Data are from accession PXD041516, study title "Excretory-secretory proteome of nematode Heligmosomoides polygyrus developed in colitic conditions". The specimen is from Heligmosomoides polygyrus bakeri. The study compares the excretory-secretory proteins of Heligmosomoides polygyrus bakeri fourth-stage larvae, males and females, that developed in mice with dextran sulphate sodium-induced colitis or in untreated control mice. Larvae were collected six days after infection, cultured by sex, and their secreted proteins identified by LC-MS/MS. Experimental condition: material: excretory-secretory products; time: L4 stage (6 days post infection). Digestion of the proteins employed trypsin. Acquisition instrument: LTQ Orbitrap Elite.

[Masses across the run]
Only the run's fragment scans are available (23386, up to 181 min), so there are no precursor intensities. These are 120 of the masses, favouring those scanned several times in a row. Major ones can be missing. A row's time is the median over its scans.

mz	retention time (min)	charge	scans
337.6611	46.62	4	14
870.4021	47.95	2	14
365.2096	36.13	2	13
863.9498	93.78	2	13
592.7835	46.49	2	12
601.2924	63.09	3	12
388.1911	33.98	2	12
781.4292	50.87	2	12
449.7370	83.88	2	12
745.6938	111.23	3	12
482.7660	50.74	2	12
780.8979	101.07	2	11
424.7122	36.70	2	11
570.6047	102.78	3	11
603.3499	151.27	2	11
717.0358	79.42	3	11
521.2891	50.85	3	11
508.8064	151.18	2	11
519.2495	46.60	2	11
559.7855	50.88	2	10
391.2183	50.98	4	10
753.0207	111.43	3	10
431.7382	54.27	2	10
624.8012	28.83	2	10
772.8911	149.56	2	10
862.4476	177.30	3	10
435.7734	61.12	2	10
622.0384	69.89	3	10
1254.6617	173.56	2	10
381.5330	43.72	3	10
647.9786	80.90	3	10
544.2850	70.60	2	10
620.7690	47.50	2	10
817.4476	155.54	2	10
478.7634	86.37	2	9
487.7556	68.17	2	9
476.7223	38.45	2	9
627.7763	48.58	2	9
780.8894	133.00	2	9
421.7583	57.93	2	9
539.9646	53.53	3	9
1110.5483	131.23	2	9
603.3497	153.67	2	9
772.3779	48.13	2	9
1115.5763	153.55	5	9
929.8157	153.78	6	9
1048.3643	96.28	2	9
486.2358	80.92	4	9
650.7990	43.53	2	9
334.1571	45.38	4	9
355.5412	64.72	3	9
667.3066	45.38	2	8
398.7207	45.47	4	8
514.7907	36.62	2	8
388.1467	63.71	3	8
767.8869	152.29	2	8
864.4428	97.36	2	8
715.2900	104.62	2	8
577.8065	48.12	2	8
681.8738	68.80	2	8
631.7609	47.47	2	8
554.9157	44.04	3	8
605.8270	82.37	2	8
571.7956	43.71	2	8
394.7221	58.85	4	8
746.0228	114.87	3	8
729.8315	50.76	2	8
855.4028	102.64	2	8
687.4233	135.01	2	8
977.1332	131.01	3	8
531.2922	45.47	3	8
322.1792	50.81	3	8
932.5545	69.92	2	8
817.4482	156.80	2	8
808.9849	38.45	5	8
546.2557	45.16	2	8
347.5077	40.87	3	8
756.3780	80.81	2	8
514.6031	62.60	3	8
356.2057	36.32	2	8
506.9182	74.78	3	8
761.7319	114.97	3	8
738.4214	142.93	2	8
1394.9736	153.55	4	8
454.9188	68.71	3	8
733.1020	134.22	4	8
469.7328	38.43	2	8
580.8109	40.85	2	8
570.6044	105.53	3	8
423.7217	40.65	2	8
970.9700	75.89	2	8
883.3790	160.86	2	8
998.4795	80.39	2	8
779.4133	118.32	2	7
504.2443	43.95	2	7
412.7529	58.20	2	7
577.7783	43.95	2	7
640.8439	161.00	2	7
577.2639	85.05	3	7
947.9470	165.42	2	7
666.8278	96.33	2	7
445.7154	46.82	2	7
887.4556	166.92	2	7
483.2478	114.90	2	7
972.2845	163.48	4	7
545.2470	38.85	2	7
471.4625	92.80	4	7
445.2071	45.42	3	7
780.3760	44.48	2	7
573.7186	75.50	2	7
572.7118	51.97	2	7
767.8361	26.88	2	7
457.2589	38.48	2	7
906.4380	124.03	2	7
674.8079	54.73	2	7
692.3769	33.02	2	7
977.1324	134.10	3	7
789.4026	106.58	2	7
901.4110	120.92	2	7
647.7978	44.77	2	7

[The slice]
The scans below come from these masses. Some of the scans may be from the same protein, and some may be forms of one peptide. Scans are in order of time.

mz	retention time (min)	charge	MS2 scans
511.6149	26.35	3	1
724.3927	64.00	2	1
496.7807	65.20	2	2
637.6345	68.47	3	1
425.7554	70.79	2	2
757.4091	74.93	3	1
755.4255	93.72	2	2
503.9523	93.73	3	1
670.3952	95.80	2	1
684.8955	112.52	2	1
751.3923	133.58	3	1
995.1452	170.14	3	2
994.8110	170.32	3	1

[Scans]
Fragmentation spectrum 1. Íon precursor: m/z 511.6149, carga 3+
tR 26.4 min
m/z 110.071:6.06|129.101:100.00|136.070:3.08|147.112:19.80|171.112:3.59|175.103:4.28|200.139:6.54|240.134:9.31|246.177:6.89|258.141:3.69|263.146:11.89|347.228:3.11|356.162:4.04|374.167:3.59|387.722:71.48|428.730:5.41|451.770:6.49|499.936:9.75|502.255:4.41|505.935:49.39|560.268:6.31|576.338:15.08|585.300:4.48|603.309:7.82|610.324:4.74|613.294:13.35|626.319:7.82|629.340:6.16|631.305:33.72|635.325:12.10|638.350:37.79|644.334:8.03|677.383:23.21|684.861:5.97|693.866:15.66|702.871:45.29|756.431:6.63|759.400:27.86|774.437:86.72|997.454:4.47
Interpretation: KEGTGSAKPTAGTTVK [high, 99%]
Protein: peptidylprolyl isomerase (HPBE_LOCUS21151, A0A3P8FXN5)
Fragment annotation:
m/z 129.101: y1-H2O
m/z 147.112: y1
m/z 200.139: internal-AK
m/z 240.134: b2-H2O
m/z 347.228: y3
m/z 387.722: y8++
m/z 428.730: b9++
m/z 451.770: y9++
m/z 505.935: precursor-NH3+++
m/z 560.268: b6
m/z 576.338: y6
m/z 585.300: b13-NH3++
m/z 603.309: a7
m/z 613.294: b7-H2O
m/z 629.340: y14-H2O++
m/z 631.305: b7
m/z 635.325: b14-H2O++
m/z 638.350: y14++
m/z 644.334: b14++
m/z 677.383: y7
m/z 684.861: b15-H2O++
m/z 693.866: b15++
m/z 702.871: y15++
m/z 756.431: y8-H2O
m/z 759.400: b8
m/z 774.437: y8

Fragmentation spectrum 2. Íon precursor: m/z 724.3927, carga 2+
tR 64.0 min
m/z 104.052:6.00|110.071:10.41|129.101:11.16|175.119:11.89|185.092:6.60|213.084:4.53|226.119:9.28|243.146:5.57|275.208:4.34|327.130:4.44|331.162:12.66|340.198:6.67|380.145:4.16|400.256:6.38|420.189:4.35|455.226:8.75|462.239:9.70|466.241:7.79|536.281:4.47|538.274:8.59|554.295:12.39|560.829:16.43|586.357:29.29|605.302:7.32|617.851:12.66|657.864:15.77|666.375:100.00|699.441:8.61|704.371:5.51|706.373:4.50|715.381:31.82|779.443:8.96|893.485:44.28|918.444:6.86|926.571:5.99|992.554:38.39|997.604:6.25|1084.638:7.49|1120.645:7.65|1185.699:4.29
Interpretation: DPNKVNLTVGAYR via the M+1 peak [high, 99%]
Protein: Aspartate aminotransferase (HPBE_LOCUS6469, A0A183FI07)
Fragment annotation:
m/z 175.119: y1
m/z 185.092: a2
m/z 213.084: b2
m/z 243.146: internal-NK
m/z 327.130: b3
m/z 340.198: internal-PNK
m/z 455.226: b4
m/z 466.241: y4
m/z 536.281: b5-H2O
m/z 554.295: b5
m/z 560.829: y10++
m/z 617.851: y11++
m/z 657.864: y12-NH3++
m/z 666.375: y12++
m/z 715.381: precursor-NH3++
m/z 779.443: y7
m/z 893.485: y8
m/z 992.554: y9
m/z 1120.645: y10

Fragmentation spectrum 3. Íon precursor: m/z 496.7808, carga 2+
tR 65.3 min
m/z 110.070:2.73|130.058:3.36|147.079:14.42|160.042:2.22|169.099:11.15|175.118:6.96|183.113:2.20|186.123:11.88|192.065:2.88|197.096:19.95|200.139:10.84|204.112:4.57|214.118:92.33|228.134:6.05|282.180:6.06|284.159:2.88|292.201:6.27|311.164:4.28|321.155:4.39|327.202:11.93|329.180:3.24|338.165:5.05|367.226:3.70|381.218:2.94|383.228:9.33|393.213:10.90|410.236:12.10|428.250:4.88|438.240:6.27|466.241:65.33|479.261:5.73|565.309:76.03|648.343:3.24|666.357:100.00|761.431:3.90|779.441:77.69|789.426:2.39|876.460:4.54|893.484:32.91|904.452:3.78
Interpretation: VNLTVGAYR [high, 99%]
Protein: Aspartate aminotransferase (HPBE_LOCUS6469, A0A183FI07)
Fragment annotation:
m/z 175.118: y1
m/z 186.123: a2
m/z 200.139: internal-NL-CO
m/z 214.118: b2
m/z 228.134: internal-NL
m/z 321.155: y2-NH3
m/z 327.202: b3
m/z 329.180: internal-NLT
m/z 381.218: y7-H2O++
m/z 410.236: b4-H2O
m/z 428.250: b4
m/z 438.240: y8-H2O++
m/z 466.241: y4
m/z 565.309: y5
m/z 648.343: y6-H2O
m/z 666.357: y6
m/z 761.431: y7-H2O
m/z 779.441: y7
m/z 876.460: y8-NH3
m/z 893.484: y8

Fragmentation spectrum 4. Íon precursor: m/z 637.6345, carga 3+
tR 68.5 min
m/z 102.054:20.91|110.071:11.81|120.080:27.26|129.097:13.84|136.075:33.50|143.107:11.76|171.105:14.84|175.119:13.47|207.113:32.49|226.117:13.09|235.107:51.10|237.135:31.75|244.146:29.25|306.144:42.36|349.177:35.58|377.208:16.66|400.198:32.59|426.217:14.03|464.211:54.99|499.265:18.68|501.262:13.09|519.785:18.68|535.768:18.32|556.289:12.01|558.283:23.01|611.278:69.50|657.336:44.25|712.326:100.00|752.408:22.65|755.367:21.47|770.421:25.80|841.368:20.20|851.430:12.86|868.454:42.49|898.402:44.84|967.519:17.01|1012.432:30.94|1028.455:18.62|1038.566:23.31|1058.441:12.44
Interpretation: VHYVGTLENGETFDSSR [high, 99%]
Protein: peptidylprolyl isomerase (HPBE_LOCUS21151, A0A3P8FXN5)
Fragment annotation:
m/z 102.054: imm(E)
m/z 110.071: imm(H)
m/z 120.080: imm(F)
m/z 136.075: imm(Y)
m/z 175.119: y1
m/z 237.135: b2
m/z 306.144: y5++
m/z 400.198: b3
m/z 464.211: y4
m/z 499.265: b4
m/z 535.768: b10++
m/z 556.289: b5
m/z 611.278: y5
m/z 657.336: b6
m/z 712.326: y6
m/z 752.408: b7-H2O
m/z 770.421: b7
m/z 841.368: y7
m/z 1012.432: y9

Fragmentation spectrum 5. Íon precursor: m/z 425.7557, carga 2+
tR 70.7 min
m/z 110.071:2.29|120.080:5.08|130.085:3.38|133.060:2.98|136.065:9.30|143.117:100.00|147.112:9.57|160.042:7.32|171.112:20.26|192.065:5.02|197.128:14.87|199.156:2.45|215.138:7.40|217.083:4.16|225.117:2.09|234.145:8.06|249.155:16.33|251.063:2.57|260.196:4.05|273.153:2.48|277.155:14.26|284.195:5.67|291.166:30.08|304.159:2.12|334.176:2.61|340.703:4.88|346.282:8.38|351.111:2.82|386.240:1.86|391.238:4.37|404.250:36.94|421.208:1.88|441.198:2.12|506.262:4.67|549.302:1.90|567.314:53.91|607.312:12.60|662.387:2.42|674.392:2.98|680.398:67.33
Interpretation: GIIYLGSK [high, 99%]
Protein: Fructose-1,6-bisphosphatase 1 (HPBE_LOCUS819, A0A183F3S6)
Fragment annotation:
m/z 130.085: y1-NH3
m/z 143.117: a2
m/z 147.112: y1
m/z 171.112: b2
m/z 234.145: y2
m/z 273.153: y3-H2O
m/z 277.155: internal-IY
m/z 284.195: b3
m/z 291.166: y3
m/z 334.176: internal-YLG
m/z 340.703: y6++
m/z 386.240: y4-H2O
m/z 404.250: y4
m/z 421.208: internal-YLGS
m/z 549.302: y5-H2O
m/z 567.314: y5
m/z 662.387: y6-H2O
m/z 680.398: y6

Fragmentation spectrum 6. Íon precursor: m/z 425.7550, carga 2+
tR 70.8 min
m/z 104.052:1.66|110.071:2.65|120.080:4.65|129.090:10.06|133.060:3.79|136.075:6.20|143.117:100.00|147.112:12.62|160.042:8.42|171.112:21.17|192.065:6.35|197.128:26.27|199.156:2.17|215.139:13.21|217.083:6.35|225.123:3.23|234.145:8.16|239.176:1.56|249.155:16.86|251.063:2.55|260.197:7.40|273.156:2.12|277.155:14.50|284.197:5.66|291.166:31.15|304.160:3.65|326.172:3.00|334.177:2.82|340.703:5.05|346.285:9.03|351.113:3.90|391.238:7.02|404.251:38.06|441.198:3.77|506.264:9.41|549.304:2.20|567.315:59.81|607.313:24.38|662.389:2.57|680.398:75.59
The same precursor as scan 5 and at about the same time. The peaks in common include scan 5's b3, y1, y2, y3, y4, y5, y6 and y6++.
Interpretation: GIIYLGSK [high, 99%]
Protein: Fructose-1,6-bisphosphatase 1 (HPBE_LOCUS819, A0A183F3S6)
Fragment annotation:
m/z 136.075: imm(Y)
m/z 143.117: a2
m/z 147.112: y1
m/z 171.112: b2
m/z 234.145: y2
m/z 273.156: y3-H2O
m/z 277.155: internal-IY
m/z 284.197: b3
m/z 291.166: y3
m/z 334.177: internal-YLG
m/z 340.703: y6++
m/z 404.251: y4
m/z 549.304: y5-H2O
m/z 567.315: y5
m/z 662.389: y6-H2O
m/z 680.398: y6

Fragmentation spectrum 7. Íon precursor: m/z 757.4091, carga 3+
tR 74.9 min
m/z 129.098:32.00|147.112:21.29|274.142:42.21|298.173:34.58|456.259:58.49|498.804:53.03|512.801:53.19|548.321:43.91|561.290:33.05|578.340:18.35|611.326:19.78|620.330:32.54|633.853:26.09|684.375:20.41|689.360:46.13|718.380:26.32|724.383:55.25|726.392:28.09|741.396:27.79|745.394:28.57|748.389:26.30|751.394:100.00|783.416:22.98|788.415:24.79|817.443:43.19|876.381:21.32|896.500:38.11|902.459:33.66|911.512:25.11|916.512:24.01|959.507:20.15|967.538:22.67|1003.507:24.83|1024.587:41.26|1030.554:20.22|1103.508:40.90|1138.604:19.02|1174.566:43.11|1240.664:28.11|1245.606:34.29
Interpretation: KAGLAHLYGIAGNTNVQGEEVK via the M+1 peak [fairly high, 90%]
Protein: Fructose-1,6-bisphosphatase 1 (HPBE_LOCUS819, A0A183F3S6)
Fragment annotation:
m/z 147.112: y1
m/z 456.259: b9++
m/z 512.801: b10++
m/z 548.321: b11++
m/z 561.290: y5
m/z 578.340: b6
m/z 633.853: b13++
m/z 684.375: b14++
m/z 741.396: b15++
m/z 751.394: precursor-NH3+++
m/z 788.415: y7
m/z 902.459: y8
m/z 911.512: b9
m/z 1003.507: y9
m/z 1024.587: b10
m/z 1174.566: y11
m/z 1245.606: y12

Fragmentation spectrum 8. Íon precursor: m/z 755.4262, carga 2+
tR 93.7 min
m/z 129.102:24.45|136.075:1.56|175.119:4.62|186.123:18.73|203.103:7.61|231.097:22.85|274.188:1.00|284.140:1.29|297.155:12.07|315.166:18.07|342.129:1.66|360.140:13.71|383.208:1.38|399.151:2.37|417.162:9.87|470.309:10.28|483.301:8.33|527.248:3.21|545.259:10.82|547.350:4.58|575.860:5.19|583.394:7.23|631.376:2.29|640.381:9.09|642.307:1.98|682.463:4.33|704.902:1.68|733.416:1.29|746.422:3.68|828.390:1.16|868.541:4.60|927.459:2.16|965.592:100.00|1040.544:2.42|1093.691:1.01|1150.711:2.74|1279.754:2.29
Interpretation: TEEGKPWVLPVVR [high, 99%]
Protein: Aspartate aminotransferase (HPBE_LOCUS6469, A0A183FI07)
Fragment annotation:
m/z 175.119: y1
m/z 186.123: internal-GK
m/z 203.103: a2
m/z 231.097: b2
m/z 274.188: y2
m/z 284.140: internal-PW
m/z 297.155: internal-EGK-H2O
m/z 315.166: internal-EGK
m/z 342.129: b3-H2O
m/z 360.140: b3
m/z 383.208: internal-PWV
m/z 399.151: b4-H2O
m/z 417.162: b4
m/z 470.309: y4
m/z 483.301: y8++
m/z 527.248: b5-H2O
m/z 545.259: b5
m/z 547.350: y9++
m/z 575.860: y10++
m/z 583.394: y5
m/z 631.376: y11-H2O++
m/z 640.381: y11++
m/z 642.307: b6
m/z 682.463: y6
m/z 704.902: y12++
m/z 746.422: precursor-H2O++
m/z 828.390: b7
m/z 868.541: y7
m/z 927.459: b8
m/z 965.592: y8
m/z 1040.544: b9
m/z 1093.691: y9
m/z 1150.711: y10
m/z 1279.754: y11

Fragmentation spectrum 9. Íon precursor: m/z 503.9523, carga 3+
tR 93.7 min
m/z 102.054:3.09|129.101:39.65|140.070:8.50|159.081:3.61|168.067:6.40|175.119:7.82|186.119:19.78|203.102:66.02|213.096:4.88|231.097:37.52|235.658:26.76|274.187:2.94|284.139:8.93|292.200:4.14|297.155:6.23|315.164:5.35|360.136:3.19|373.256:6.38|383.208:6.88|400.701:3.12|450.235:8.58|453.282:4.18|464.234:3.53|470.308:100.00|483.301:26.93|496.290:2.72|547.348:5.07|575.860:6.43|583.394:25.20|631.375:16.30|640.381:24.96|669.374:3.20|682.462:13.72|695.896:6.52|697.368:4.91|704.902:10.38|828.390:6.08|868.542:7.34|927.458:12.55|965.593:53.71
The same neutral mass as scan 8, at another charge and at about the same time. The peaks in common include scan 8's y6, y7, y8, y8++, y9++, y10++, y11++ and y12++.
Interpretation: TEEGKPWVLPVVR [high, 99%]
Protein: Aspartate aminotransferase (HPBE_LOCUS6469, A0A183FI07)
Fragment annotation:
m/z 102.054: imm(E)
m/z 175.119: y1
m/z 203.102: a2
m/z 231.097: b2
m/z 235.658: y4++
m/z 274.187: y2
m/z 284.139: internal-PW
m/z 292.200: y5++
m/z 373.256: y3
m/z 383.208: internal-PWV
m/z 453.282: y4-NH3
m/z 464.234: b8++
m/z 470.308: y4
m/z 483.301: y8++
m/z 496.290: internal-PWVL
m/z 547.348: y9++
m/z 575.860: y10++
m/z 583.394: y5
m/z 631.375: y11-H2O++
m/z 640.381: y11++
m/z 682.462: y6
m/z 695.896: y12-H2O++
m/z 704.902: y12++
m/z 828.390: b7
m/z 868.542: y7
m/z 927.458: b8
m/z 965.593: y8

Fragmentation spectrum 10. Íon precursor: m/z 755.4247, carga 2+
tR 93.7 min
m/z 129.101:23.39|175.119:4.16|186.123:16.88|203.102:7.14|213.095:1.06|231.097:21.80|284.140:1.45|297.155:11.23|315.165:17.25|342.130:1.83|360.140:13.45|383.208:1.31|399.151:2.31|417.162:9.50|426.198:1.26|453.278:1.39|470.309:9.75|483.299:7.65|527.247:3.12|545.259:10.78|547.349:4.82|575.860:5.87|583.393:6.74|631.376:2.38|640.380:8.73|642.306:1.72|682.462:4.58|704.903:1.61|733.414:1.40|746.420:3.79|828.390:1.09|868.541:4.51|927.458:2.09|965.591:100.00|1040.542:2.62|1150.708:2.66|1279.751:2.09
Same neutral mass as scan 9, in a different charge state and at about the same time. Recurring here: that scan's y6, y7, y8, y8++, y9++, y10++, y11++ and y12++.
Interpretation: TEEGKPWVLPVVR [high, 99%]
Protein: Aspartate aminotransferase (HPBE_LOCUS6469, A0A183FI07)
Fragment annotation:
m/z 175.119: y1
m/z 186.123: internal-GK
m/z 203.102: a2
m/z 231.097: b2
m/z 284.140: internal-PW
m/z 297.155: internal-EGK-H2O
m/z 315.165: internal-EGK
m/z 342.130: b3-H2O
m/z 360.140: b3
m/z 383.208: internal-PWV
m/z 399.151: b4-H2O
m/z 417.162: b4
m/z 453.278: y4-NH3
m/z 470.309: y4
m/z 483.299: y8++
m/z 527.247: b5-H2O
m/z 545.259: b5
m/z 547.349: y9++
m/z 575.860: y10++
m/z 583.393: y5
m/z 631.376: y11-H2O++
m/z 640.380: y11++
m/z 642.306: b6
m/z 682.462: y6
m/z 704.903: y12++
m/z 746.420: precursor-H2O++
m/z 828.390: b7
m/z 868.541: y7
m/z 927.458: b8
m/z 965.591: y8
m/z 1040.542: b9
m/z 1150.708: y10
m/z 1279.751: y11

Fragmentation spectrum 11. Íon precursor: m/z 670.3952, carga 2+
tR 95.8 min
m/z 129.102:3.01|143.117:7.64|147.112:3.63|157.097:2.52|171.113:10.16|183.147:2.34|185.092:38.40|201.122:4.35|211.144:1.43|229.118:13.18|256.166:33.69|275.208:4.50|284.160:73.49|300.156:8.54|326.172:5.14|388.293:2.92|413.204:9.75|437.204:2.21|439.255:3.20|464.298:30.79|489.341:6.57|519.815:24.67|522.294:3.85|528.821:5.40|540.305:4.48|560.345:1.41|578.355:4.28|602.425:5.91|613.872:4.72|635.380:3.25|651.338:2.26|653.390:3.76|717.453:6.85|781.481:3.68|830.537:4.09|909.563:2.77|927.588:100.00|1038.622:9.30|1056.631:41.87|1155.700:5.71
Interpretation: (ac)-AAVEPIDITLKK [high, 99%]
Protein: peptidylprolyl isomerase (HPBE_LOCUS21151, A0A3P8FXN5)
Fragment annotation:
m/z 129.102: y1-H2O
m/z 143.117: internal-AV-CO
m/z 147.112: y1
m/z 157.097: a2
m/z 171.113: internal-AV
m/z 185.092: b2
m/z 201.122: internal-VE-CO
m/z 211.144: internal-PI
m/z 229.118: internal-VE
m/z 256.166: a3
m/z 275.208: y2
m/z 284.160: b3
m/z 300.156: internal-AVE
m/z 326.172: internal-VEP
m/z 388.293: y3
m/z 413.204: b4
m/z 439.255: internal-VEPI
m/z 464.298: y8++
m/z 489.341: y4
m/z 519.815: y9-H2O++
m/z 528.821: y9++
m/z 540.305: internal-PIDIT
m/z 578.355: y10++
m/z 602.425: y5
m/z 613.872: y11++
m/z 653.390: internal-PIDITL
m/z 717.453: y6
m/z 830.537: y7
m/z 927.588: y8
m/z 1038.622: y9-H2O
m/z 1056.631: y9
m/z 1155.700: y10

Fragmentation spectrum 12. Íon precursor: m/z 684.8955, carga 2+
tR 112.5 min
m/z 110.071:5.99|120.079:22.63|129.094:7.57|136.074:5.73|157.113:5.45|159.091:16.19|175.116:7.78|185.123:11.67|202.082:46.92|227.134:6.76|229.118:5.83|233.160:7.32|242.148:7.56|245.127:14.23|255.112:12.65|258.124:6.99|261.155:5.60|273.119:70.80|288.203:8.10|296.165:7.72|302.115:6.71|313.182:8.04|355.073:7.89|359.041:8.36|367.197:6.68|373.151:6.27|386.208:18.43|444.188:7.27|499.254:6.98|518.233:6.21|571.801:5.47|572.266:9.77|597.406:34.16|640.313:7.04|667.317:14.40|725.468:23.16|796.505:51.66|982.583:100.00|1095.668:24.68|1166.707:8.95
Interpretation: NSAIWAQPLVLR via the M+1 peak [high, 99%]
Protein: PID domain-containing protein (HPBE_LOCUS533, A0A183F2Z3)
Fragment annotation:
m/z 159.091: imm(W)
m/z 202.082: b2
m/z 245.127: a3
m/z 255.112: b3-H2O
m/z 258.124: internal-WA
m/z 273.119: b3
m/z 288.203: y2
m/z 386.208: b4
m/z 597.406: y5
m/z 725.468: y6
m/z 796.505: y7
m/z 982.583: y8
m/z 1095.668: y9
m/z 1166.707: y10

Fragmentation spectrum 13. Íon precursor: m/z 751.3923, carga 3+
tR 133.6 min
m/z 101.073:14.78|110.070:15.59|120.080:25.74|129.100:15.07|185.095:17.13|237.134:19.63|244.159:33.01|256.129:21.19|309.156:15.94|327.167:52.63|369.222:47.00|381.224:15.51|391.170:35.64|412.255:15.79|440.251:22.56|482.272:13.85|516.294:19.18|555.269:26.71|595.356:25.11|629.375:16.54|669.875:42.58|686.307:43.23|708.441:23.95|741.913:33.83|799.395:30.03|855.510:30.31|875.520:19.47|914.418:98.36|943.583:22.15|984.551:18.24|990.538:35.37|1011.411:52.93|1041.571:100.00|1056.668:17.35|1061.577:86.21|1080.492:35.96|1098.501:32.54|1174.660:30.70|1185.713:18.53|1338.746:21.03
Interpretation: HVNGFMLDPSIGEFILTHPK [high, 99%]
Protein: Fructose-1,6-bisphosphatase 1 (HPBE_LOCUS819, A0A183F3S6)
Fragment annotation:
m/z 110.070: imm(H)
m/z 120.080: imm(F)
m/z 237.134: b2
m/z 381.224: y3
m/z 391.170: b4-NH3
m/z 482.272: y4
m/z 555.269: b5
m/z 595.356: y5
m/z 669.875: y12++
m/z 686.307: b6
m/z 708.441: y6
m/z 799.395: b7
m/z 855.510: y7
m/z 914.418: b8
m/z 984.551: y8
m/z 1041.571: y9
m/z 1080.492: b10-H2O
m/z 1098.501: b10
m/z 1338.746: y12

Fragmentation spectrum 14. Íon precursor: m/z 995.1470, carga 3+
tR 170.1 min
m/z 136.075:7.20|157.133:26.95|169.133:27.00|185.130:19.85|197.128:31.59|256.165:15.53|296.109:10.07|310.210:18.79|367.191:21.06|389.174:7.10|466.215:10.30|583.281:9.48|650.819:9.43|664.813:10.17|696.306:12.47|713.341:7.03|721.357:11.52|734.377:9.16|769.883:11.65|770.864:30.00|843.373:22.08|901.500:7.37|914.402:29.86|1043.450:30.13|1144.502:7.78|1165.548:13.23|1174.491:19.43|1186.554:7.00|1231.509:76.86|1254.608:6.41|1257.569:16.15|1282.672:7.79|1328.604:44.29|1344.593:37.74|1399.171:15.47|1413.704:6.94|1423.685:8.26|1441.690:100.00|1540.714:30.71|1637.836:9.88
Interpretation: AIAADETLNHEYLPVLGMEAFTEVAC(mmts)K via the M+2 peak [high, 99%]
Protein: Aspartate aminotransferase (HPBE_LOCUS6469, A0A183FI07)
Fragment annotation:
m/z 136.075: imm(Y)
m/z 157.133: a2
m/z 169.133: internal-PV-CO
m/z 185.130: b2
m/z 197.128: internal-PV
m/z 256.165: b3
m/z 296.109: y2
m/z 310.210: internal-LPV
m/z 466.215: y4
m/z 583.281: b11++
m/z 664.813: b12++
m/z 696.306: y6
m/z 713.341: y13-H2O++
m/z 721.357: b13++
m/z 769.883: b14++
m/z 770.864: y14++
m/z 843.373: y7
m/z 914.402: y8
m/z 1043.450: y9
m/z 1165.548: b11
m/z 1174.491: y10
m/z 1231.509: y11
m/z 1328.604: b12
m/z 1344.593: y12
m/z 1399.171: y25++
m/z 1413.704: a13
m/z 1423.685: b13-H2O
m/z 1441.690: b13
m/z 1540.714: y14
m/z 1637.836: b15

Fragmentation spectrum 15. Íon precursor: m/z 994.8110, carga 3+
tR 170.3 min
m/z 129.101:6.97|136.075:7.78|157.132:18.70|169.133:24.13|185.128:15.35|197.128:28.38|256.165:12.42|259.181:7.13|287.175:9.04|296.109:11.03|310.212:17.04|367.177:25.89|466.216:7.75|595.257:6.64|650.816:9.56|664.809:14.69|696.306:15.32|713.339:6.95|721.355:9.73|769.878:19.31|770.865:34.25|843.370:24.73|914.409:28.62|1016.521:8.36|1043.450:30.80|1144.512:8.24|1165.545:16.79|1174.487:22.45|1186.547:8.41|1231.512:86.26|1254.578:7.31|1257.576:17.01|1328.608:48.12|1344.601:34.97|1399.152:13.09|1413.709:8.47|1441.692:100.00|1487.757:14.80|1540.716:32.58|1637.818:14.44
Interpretation: AIAADETLNHEYLPVLGMEAFTEVAC(mmts)K via the M+1 peak [high, 99%]
Protein: Aspartate aminotransferase (HPBE_LOCUS6469, A0A183FI07)
Fragment annotation:
m/z 129.101: y1-H2O
m/z 136.075: imm(Y)
m/z 157.132: a2
m/z 169.133: internal-PV-CO
m/z 185.128: b2
m/z 197.128: internal-PV
m/z 256.165: b3
m/z 296.109: y2
m/z 310.212: internal-LPV
m/z 466.216: y4
m/z 595.257: y5
m/z 664.809: b12++
m/z 696.306: y6
m/z 713.339: y13-H2O++
m/z 721.355: b13++
m/z 769.878: b14++
m/z 770.865: y14++
m/z 843.370: y7
m/z 914.409: y8
m/z 1043.450: y9
m/z 1165.545: b11
m/z 1174.487: y10
m/z 1231.512: y11
m/z 1328.608: b12
m/z 1344.601: y12
m/z 1399.152: y25++
m/z 1441.692: b13
m/z 1540.716: y14
m/z 1637.818: b15

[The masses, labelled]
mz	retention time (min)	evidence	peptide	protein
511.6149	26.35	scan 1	KEGTGSAKPTAGTTVK	peptidylprolyl isomerase (A0A3P8FXN5)
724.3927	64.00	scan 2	DPNKVNLTVGAYR via the M+1 peak	Aspartate aminotransferase (A0A183FI07)
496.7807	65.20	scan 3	VNLTVGAYR	Aspartate aminotransferase (A0A183FI07)
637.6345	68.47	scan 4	VHYVGTLENGETFDSSR	peptidylprolyl isomerase (A0A3P8FXN5)
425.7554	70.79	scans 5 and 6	GIIYLGSK	Fructose-1,6-bisphosphatase 1 (A0A183F3S6)
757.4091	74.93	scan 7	KAGLAHLYGIAGNTNVQGEEVK via the M+1 peak	Fructose-1,6-bisphosphatase 1 (A0A183F3S6)
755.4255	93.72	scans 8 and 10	TEEGKPWVLPVVR	Aspartate aminotransferase (A0A183FI07)
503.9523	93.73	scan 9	TEEGKPWVLPVVR	Aspartate aminotransferase (A0A183FI07)
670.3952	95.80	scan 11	(ac)-AAVEPIDITLKK	peptidylprolyl isomerase (A0A3P8FXN5)
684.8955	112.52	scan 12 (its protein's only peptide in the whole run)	NSAIWAQPLVLR via the M+1 peak	PID domain-containing protein (A0A183F2Z3) (rests on one peptide)
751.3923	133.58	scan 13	HVNGFMLDPSIGEFILTHPK	Fructose-1,6-bisphosphatase 1 (A0A183F3S6)
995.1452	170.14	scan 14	AIAADETLNHEYLPVLGMEAFTEVAC(mmts)K via the M+2 peak	Aspartate aminotransferase (A0A183FI07)
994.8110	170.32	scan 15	AIAADETLNHEYLPVLGMEAFTEVAC(mmts)K via the M+1 peak	Aspartate aminotransferase (A0A183FI07)

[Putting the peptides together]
- Scans 1, 4 and 11: 3 peptides of peptidylprolyl isomerase (HPBE_LOCUS21151, A0A3P8FXN5). These scans cover residues 2-13 and 23-55 of its 137 residues.
- Scans 2, 3, 8, 9, 10, 14 and 15: 4 peptides of Aspartate aminotransferase (HPBE_LOCUS6469, A0A183FI07). These scans cover residues 27-52 and 57-83 of its 408 residues.
- Scans 5, 6, 7 and 13: 3 peptides of Fructose-1,6-bisphosphatase 1 (HPBE_LOCUS819, A0A183F3S6). These scans cover residues 10-31, 140-159 and 274-281 of its 297 residues.